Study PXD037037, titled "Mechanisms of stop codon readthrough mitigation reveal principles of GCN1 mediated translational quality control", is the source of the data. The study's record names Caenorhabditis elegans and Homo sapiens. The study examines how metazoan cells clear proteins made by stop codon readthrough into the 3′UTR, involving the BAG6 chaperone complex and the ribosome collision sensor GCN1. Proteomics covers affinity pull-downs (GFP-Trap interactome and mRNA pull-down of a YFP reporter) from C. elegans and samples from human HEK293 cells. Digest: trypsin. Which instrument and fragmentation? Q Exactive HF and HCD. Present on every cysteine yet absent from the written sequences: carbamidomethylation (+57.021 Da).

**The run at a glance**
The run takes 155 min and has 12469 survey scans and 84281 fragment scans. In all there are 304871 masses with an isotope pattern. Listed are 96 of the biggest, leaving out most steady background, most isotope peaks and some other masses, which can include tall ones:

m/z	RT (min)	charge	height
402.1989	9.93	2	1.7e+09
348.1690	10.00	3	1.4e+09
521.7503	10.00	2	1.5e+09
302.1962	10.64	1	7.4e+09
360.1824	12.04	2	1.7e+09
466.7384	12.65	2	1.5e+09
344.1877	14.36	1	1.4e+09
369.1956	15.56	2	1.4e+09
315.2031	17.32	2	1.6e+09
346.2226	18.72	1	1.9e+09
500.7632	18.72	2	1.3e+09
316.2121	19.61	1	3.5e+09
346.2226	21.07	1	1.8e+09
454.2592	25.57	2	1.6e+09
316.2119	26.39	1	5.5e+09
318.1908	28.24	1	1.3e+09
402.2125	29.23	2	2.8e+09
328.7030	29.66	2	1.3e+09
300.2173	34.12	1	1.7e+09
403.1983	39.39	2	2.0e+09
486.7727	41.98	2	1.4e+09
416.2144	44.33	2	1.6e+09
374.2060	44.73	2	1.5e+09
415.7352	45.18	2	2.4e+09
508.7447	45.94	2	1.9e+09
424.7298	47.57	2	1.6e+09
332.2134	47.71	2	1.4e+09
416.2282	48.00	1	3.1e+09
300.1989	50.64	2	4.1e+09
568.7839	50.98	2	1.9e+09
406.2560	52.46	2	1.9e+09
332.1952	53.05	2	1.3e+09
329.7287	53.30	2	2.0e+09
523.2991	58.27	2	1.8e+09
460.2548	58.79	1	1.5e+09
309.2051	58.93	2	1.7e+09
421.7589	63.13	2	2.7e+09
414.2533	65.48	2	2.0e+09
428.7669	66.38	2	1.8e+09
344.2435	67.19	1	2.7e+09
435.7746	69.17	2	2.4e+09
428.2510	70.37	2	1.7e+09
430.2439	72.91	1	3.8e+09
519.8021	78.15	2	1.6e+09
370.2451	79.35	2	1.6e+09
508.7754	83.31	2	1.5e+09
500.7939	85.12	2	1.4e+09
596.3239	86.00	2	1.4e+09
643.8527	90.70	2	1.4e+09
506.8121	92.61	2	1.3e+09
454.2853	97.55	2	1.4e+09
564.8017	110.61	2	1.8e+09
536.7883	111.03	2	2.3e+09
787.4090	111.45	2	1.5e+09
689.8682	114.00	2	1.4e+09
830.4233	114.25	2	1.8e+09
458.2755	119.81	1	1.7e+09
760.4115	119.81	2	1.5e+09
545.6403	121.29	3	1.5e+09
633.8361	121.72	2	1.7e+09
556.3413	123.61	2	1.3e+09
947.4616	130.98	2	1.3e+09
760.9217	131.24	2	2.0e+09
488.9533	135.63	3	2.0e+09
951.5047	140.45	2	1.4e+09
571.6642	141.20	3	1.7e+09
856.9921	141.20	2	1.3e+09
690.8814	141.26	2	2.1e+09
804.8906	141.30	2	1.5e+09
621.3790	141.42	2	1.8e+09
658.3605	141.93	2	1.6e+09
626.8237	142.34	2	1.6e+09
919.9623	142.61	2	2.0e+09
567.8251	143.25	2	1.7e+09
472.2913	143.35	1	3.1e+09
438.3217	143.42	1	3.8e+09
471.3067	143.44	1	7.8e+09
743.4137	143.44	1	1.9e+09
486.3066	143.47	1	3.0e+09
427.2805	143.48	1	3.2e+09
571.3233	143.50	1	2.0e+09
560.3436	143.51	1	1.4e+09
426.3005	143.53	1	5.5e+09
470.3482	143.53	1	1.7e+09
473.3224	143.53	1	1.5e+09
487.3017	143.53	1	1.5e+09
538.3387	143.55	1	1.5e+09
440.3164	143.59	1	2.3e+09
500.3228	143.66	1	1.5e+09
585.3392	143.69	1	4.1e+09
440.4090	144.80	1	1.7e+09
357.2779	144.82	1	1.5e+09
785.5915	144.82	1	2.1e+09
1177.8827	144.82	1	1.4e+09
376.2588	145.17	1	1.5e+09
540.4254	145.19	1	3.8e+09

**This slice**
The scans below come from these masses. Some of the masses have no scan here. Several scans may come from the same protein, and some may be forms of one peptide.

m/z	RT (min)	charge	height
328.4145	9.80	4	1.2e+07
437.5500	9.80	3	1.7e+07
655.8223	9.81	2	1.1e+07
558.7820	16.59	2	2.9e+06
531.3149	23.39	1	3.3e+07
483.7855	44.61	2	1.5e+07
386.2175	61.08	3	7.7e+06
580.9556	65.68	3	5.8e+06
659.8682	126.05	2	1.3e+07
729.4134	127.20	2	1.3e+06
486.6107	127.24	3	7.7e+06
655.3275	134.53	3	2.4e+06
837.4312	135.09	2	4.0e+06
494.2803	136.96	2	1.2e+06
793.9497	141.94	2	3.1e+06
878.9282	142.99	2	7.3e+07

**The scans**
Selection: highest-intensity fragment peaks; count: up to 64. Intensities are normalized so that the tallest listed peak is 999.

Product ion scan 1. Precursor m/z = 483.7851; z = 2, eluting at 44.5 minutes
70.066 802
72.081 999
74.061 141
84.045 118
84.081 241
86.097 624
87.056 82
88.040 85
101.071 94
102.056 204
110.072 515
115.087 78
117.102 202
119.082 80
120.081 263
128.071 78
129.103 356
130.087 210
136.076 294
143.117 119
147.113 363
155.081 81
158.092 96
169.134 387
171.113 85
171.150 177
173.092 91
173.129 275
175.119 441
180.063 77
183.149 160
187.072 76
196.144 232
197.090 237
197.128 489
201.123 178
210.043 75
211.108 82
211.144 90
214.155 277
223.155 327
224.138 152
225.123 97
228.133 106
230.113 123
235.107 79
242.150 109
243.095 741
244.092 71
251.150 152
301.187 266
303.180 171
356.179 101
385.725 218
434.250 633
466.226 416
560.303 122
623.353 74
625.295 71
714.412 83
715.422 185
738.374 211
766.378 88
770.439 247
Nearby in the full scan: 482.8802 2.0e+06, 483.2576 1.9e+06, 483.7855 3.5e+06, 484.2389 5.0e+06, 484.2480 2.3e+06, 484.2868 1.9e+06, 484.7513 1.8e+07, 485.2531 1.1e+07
Top candidate: VPPIASTPGK
Confidence: 65%
Also possible: something unlisted [35%]
Source protein: RAB6-interacting golgin (spe-58, O45545), if the peptide is right
Peak identities: imm. P (70.066), imm. V (72.081), imm. T (74.061), imm. K-NH3 (84.081), imm. L/I (86.097), y1-H2O (129.103), y1-NH3 (130.087), y1 (147.113), a2 (169.134), b2 (197.128), y3 (301.187), y8++ (385.725), y9++ (434.250), y6 (560.303), y8 (770.439)

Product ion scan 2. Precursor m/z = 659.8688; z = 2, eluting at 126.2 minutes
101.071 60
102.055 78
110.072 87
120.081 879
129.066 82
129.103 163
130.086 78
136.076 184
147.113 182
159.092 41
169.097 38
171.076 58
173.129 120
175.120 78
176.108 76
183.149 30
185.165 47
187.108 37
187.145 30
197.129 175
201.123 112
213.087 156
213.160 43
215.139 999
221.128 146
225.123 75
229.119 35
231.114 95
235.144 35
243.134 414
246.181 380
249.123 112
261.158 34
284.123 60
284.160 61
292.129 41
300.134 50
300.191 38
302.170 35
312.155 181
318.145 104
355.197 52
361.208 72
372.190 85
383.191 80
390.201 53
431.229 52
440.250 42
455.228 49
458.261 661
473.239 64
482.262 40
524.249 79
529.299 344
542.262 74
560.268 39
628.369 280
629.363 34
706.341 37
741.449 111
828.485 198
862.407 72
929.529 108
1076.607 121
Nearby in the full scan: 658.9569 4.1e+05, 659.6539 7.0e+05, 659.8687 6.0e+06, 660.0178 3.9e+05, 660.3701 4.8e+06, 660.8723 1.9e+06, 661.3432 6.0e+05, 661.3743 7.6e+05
Top candidate: EIFTSIVAPDVK
Confidence: 99%
Source protein: 26S proteasome non-ATPase regulatory subunit 2 (rpn-1, Q9GZH5)
Peak identities: a1 (102.055), imm. F (120.081), y1-H2O (129.103), y1-NH3 (130.086), y1 (147.113), internal-AP (169.097), internal-SI-CO (173.129), internal-IV-CO (185.165), internal-SI (201.123), internal-PD (213.087), internal-IV (213.160), a2 (215.139), internal-FT-CO (221.128), b2-H2O (225.123), internal-FT-H2O (231.114), b2 (243.134), y2 (246.181), internal-FT (249.123), internal-IF (261.158), internal-APD (284.123), internal-TSI-H2O (284.160), internal-SIV (300.191), internal-TSI (302.170), internal-PDV (312.155), y3 (361.208), b3-H2O (372.190), internal-VAPD (383.191), b3 (390.201), y4-H2O (440.250), y4 (458.261), b4-H2O (473.239), y5 (529.299), b5-H2O (560.268), y6 (628.369), y7 (741.449), y8 (828.485), y9 (929.529), y10 (1076.607)

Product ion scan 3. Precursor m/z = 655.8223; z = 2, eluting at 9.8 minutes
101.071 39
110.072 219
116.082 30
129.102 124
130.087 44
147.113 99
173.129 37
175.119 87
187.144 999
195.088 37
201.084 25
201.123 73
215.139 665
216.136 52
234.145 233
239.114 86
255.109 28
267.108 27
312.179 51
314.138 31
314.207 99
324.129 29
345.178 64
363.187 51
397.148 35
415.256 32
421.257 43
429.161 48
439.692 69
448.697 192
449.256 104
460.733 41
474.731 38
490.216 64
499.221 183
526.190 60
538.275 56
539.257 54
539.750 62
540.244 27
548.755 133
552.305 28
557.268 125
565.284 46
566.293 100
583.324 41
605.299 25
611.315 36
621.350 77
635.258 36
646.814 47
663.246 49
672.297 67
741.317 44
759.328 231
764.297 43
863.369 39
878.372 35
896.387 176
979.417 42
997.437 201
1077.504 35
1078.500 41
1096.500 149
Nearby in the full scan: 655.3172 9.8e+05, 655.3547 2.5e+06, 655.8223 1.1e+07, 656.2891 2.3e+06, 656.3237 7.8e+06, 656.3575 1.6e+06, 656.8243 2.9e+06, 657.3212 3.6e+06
Top candidate: TIVTHSDGHESK
Confidence: 99%
Source protein: Arrestin C-terminal-like domain-containing protein (arrd-25, Q17624)
Peak identities: imm. H (110.072), y1-H2O (129.102), y1-NH3 (130.087), y1 (147.113), internal-VT-CO (173.129), a2 (187.144), internal-GH (195.088), internal-VT (201.123), b2 (215.139), y2-H2O (216.136), y2 (234.145), internal-TH (239.114), internal-HE (267.108), b3 (314.207), internal-GHE (324.129), y3-H2O (345.178), y3 (363.187), internal-HSDG (397.148), b4 (415.256), y8-H2O++ (439.692), y8++ (448.697), b9++ (474.731), y9-H2O++ (490.216), y9++ (499.221), b10++ (539.257), y10-H2O++ (539.750), y5-NH3 (540.244), y10++ (548.755), y5 (557.268), y11++ (605.299), parent-H2O++ (646.814), y6 (672.297), y7-H2O (741.317), y7 (759.328), y8-H2O (878.372), y8 (896.387), y9-H2O (979.417), y9 (997.437), b10 (1077.504), y10-H2O (1078.500), y10 (1096.500)

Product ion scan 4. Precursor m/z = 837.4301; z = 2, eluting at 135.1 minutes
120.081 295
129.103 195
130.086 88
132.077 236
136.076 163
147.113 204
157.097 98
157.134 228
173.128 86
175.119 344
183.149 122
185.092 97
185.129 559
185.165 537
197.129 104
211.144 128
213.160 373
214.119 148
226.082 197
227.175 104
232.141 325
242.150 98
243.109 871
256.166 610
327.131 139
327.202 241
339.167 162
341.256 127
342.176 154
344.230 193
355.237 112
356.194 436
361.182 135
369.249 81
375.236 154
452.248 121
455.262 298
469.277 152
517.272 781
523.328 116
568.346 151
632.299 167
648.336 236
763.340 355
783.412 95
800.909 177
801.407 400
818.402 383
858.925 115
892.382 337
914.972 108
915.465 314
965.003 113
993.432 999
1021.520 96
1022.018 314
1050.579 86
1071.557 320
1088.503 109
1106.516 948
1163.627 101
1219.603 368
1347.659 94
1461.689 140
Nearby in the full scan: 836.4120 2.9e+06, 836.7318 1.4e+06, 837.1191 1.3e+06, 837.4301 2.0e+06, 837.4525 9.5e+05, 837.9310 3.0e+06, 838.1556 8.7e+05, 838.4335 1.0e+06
Top candidate: LVNQLLTEMDGVEGR
Confidence: 99%
Source protein: Protein mac-1 (mac-1, Q9NAG4)
Peak identities: internal-GV-CO (129.103), internal-GV (157.097), y1 (175.119), a2 (185.165), b2 (213.160), internal-VN (214.119), internal-LL (227.175), y2 (232.141), internal-QL (242.150), internal-NQ (243.109), b3 (327.202), internal-VNQ (342.176), internal-QLL (355.237), internal-NQL (356.194), y3 (361.182), b4 (455.262), internal-NQLL (469.277), y5 (517.272), b5 (568.346), y6 (632.299), y7 (763.340), y8 (892.382), y9 (993.432), y10-H2O (1088.503), y10 (1106.516), y11 (1219.603), y12 (1347.659), y13 (1461.689)
Likely also present: LAAIVNVIDGNRVQIDGPSSDVTR (3+), giving b2 (185.129), b3 (256.166), b4 (369.249), y3 (375.236), y8 (818.402)

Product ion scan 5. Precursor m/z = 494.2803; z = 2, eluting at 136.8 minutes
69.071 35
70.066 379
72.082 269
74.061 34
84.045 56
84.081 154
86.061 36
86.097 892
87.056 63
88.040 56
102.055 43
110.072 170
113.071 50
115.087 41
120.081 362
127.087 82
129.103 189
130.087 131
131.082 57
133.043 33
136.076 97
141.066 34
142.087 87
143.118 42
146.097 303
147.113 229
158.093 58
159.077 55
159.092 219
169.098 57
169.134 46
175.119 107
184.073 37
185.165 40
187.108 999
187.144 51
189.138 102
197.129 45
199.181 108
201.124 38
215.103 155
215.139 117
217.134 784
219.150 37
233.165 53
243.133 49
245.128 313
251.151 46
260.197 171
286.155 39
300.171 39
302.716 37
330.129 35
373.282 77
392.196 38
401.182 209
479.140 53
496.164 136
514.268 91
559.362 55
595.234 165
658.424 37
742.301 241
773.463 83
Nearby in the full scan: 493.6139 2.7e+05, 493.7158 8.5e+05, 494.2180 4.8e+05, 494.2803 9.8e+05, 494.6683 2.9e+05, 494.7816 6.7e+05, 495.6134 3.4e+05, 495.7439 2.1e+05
Top candidate: DVDVWLLK
Confidence: 99%
Source protein: Putative pyridoxamine 5'-phosphate oxidase (F57B9.1, Q20939)
Peak identities: imm. V (72.082), imm. K-NH3 (84.081), imm. L/I (86.097), a1 (88.040), y1-H2O (129.103), y1-NH3 (130.087), y1 (147.113), imm. W (159.092), a2 (187.108), b2 (215.103), y2 (260.197), b3 (330.129), y3 (373.282), internal-DVW (401.182), internal-DVWL (514.268), y4 (559.362), y5 (658.424), y6 (773.463)

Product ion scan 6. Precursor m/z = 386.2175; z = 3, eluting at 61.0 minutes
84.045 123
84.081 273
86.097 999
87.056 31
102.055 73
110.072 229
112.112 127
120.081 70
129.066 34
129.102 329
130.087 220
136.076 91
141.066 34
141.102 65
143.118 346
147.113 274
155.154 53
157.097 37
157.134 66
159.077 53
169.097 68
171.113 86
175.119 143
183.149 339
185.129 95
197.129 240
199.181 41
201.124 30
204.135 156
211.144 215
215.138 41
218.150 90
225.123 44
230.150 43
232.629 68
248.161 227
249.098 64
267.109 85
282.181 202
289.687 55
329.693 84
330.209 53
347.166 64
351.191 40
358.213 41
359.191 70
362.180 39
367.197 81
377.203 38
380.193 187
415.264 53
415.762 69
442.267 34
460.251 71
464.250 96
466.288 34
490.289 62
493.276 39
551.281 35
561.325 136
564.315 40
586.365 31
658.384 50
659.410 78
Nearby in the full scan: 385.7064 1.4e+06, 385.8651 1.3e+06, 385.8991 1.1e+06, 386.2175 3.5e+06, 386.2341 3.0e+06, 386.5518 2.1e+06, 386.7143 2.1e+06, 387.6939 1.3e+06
Top candidate: IEHILSPYGK
Confidence: 99%
Source protein: Arrestin C-terminal-like domain-containing protein (arrd-25, Q17624)
Peak identities: imm. E-H2O (84.045), imm. K-NH3 (84.081), imm. L/I (86.097), imm. E (102.055), imm. H (110.072), y1-H2O (129.102), y1-NH3 (130.087), imm. Y (136.076), y1 (147.113), y2 (204.135), a2 (215.138), b2-H2O (225.123), y4++ (232.629), b3-H2O (362.180), y3 (367.197), b3 (380.193), y4 (464.250), b4 (493.276), y5 (551.281)

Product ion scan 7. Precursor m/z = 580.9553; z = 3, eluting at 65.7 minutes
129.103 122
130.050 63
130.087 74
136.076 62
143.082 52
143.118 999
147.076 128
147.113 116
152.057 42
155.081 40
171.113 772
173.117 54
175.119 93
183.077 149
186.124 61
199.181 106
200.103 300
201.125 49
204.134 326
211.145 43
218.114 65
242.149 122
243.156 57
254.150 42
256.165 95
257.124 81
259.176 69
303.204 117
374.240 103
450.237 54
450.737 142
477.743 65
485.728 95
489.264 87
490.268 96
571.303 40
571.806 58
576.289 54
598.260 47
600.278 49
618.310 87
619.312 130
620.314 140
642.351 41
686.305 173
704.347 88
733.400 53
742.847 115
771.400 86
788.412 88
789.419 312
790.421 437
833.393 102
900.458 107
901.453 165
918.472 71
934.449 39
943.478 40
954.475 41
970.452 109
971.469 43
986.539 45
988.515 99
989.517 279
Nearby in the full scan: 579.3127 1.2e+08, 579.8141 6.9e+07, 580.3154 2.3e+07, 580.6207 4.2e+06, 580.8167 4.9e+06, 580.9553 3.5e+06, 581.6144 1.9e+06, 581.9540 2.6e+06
Top candidate: unassigned

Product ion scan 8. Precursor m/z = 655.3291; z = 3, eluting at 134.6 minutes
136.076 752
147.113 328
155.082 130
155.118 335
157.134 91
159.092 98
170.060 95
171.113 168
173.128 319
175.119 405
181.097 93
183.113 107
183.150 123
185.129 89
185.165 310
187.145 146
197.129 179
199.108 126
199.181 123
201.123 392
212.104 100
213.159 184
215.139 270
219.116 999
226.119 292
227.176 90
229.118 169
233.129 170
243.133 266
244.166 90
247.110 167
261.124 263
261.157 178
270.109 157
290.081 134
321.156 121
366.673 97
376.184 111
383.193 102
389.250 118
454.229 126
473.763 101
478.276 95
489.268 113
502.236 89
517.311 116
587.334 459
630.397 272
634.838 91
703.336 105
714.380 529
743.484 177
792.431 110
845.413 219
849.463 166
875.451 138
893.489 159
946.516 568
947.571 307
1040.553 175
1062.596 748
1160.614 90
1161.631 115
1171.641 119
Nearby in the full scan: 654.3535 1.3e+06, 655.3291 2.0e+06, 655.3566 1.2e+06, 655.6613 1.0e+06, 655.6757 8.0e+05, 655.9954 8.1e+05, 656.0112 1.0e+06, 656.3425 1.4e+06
Top candidate: LVCEFTQQIMPQIDNK
Confidence: 99%
Source protein: DOMON domain-containing protein (CELE_Y57G11A.4, O18222)
Peak identities: y1 (147.113), a2 (185.165), b2 (213.159), y2 (261.157), y3 (376.184), y4 (489.268), b4 (502.236), y6 (714.380), y7 (845.413)
Likely also present: M[Oxidation]VDGFILQTLR (2+), giving y1 (175.119), b2 (247.110), y3 (389.250), y4 (517.311), y5 (630.397), y6 (743.484), y8 (947.571), y9 (1062.596)

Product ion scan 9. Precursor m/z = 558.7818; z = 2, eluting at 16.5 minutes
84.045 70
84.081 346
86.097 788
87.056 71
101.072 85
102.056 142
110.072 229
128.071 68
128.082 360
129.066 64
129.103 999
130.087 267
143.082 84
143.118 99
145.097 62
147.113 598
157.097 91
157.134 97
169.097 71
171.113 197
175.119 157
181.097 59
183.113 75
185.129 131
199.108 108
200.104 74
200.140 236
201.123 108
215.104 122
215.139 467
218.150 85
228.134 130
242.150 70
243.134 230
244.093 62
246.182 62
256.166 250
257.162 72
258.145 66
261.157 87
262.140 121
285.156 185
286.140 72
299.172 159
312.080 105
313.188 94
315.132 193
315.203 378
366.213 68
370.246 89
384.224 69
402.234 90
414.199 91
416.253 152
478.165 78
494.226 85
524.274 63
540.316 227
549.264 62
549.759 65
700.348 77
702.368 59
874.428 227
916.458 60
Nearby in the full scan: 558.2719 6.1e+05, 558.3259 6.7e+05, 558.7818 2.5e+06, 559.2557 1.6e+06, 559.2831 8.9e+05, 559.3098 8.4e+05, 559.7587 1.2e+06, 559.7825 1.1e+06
Top candidate: LESNQETPAK
Confidence: 99%
Source protein: Arrestin C-terminal-like domain-containing protein (arrd-25, Q17624)
Peak identities: imm. E-H2O (84.045), imm. K-NH3 (84.081), imm. L/I (86.097), imm. N (87.056), imm. Q (101.072), imm. E (102.056), y1-H2O (129.103), y1-NH3 (130.087), y1 (147.113), y2-H2O (200.140), y2-NH3 (201.123), a2 (215.139), y2 (218.150), b2 (243.134), y3 (315.203), y4 (416.253), y8 (874.428)

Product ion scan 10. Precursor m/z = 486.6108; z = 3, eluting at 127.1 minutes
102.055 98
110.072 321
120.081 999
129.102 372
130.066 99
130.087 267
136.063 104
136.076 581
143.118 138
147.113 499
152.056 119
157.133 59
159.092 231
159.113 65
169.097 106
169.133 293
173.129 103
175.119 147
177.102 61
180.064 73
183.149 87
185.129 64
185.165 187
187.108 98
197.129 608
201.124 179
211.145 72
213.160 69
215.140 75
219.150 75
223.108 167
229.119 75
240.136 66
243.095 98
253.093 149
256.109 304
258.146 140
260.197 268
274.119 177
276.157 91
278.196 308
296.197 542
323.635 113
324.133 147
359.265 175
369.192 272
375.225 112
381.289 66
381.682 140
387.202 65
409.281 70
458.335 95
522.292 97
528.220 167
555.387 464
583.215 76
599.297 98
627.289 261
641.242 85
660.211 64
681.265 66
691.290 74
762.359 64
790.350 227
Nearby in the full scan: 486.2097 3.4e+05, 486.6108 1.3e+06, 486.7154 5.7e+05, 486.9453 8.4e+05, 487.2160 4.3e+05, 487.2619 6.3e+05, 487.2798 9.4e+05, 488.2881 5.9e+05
Top candidate: GFAHDVYIPVVIK
Confidence: 99%
Source protein: Malectin domain-containing protein (CELE_F44E2.10, Q95QG1)
Peak identities: imm. H (110.072), imm. F (120.081), y1-H2O (129.102), y1-NH3 (130.087), imm. Y (136.076), y1 (147.113), internal-PV-CO (169.133), a2 (177.102), internal-IP-CO (183.149), internal-VI-CO (185.165), internal-PV (197.129), internal-IP (211.145), internal-VI (213.160), internal-HD (253.093), y2 (260.197), y5++ (278.196), internal-PVV (296.197), internal-AHD (324.133), y3 (359.265), internal-IPVV (409.281), y4 (458.335), b5 (528.220), y5 (555.387), a6 (599.297), b6 (627.289), a7 (762.359), b7 (790.350)

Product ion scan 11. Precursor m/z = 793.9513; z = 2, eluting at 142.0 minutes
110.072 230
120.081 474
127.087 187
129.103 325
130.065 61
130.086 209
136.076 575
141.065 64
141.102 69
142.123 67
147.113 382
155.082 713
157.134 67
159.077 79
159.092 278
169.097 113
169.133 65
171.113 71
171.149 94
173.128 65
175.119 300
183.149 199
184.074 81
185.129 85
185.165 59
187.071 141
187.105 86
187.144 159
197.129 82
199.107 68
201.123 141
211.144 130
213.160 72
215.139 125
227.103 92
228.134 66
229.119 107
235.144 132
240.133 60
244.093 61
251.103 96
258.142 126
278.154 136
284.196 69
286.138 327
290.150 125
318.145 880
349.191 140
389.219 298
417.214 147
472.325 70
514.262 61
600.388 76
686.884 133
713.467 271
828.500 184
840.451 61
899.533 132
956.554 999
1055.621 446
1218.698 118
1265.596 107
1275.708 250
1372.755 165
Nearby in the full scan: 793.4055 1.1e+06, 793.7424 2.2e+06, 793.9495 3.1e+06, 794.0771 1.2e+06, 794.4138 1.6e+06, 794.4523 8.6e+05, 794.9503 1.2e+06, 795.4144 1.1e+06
Top candidate: LTPGYVGADLQALIR
Confidence: 99%
Source protein: Protein mac-1 (mac-1, Q9NAG4)
Peak identities: imm. Y (136.076), y1 (175.119), a2 (187.144), b2-H2O (197.129), b2 (215.139), internal-VGA (228.134), internal-GAD (244.093), a3 (284.196), internal-PGY (318.145), internal-PGYV (417.214), y4 (472.325), b5-H2O (514.262), y5 (600.388), y13++ (686.884), y6 (713.467), y7 (828.500), y8 (899.533), y9 (956.554), y10 (1055.621), y11 (1218.698), y12 (1275.708), y13 (1372.755)

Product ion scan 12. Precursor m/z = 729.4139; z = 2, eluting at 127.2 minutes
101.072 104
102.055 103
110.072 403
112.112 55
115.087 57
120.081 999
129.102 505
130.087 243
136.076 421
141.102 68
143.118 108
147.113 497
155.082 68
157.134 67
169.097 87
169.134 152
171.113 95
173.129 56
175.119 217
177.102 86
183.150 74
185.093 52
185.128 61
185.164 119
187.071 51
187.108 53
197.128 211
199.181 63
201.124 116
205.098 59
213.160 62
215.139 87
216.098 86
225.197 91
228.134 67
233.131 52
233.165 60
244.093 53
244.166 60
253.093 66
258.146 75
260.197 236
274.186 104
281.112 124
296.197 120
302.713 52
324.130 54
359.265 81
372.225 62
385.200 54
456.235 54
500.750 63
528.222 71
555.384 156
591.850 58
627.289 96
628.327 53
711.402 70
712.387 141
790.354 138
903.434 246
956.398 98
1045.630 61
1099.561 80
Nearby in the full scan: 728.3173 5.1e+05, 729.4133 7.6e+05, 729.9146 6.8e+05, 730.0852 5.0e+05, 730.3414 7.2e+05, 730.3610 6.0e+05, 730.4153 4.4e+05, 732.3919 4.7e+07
Same neutral mass as scan 10, at another charge and at about the same time. The peaks in common include that scan's b5, b6, b7, y1, y2, y3 and y5.
Top candidate: GFAHDVYIPVVIK
Confidence: 99%
Source protein: Malectin domain-containing protein (CELE_F44E2.10, Q95QG1)
Peak identities: imm. H (110.072), imm. F (120.081), y1-H2O (129.102), y1-NH3 (130.087), imm. Y (136.076), y1 (147.113), internal-PV-CO (169.134), a2 (177.102), internal-VI-CO (185.164), internal-PV (197.128), b2 (205.098), internal-VI (213.160), internal-HD (253.093), y2 (260.197), internal-PVV (296.197), internal-AHD (324.130), y3 (359.265), b9++ (500.750), b5 (528.222), y5 (555.384), y10++ (591.850), b6 (627.289), b7 (790.354), b8 (903.434), y9 (1045.630), b10 (1099.561)

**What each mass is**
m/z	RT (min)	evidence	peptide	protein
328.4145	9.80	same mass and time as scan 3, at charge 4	TIVTHSDGHESK	arrd-25
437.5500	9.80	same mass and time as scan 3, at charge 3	TIVTHSDGHESK	arrd-25
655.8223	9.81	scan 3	TIVTHSDGHESK	arrd-25
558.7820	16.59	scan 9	LESNQETPAK	arrd-25
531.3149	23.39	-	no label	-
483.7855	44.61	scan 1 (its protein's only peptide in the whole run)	VPPIASTPGK (uncertain)	spe-58, if the peptide is right (rests on one peptide)
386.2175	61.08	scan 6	IEHILSPYGK	arrd-25
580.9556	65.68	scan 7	no label	-
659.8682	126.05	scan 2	EIFTSIVAPDVK	rpn-1
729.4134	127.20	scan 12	GFAHDVYIPVVIK	Malectin domain-containing protein (Q95QG1)
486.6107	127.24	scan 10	GFAHDVYIPVVIK	Malectin domain-containing protein (Q95QG1)
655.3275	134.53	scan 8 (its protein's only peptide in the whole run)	LVCEFTQQIMPQIDNK	DOMON domain-containing protein (O18222) (rests on one peptide)
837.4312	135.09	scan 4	LVNQLLTEMDGVEGR	mac-1
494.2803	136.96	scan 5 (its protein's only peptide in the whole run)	DVDVWLLK	F57B9.1 (rests on one peptide)
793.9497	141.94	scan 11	LTPGYVGADLQALIR	mac-1
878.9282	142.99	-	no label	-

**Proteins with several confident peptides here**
- Scans 3, 6 and 9: 3 peptides of Arrestin C-terminal-like domain-containing protein (arrd-25, Q17624). These scans cover residues 245-254, 286-295 and 419-430 of its 584 residues.
- Scans 4 and 11: 2 peptides of Protein mac-1 (mac-1, Q9NAG4). These scans cover residues 431-445 and 654-668 of its 813 residues.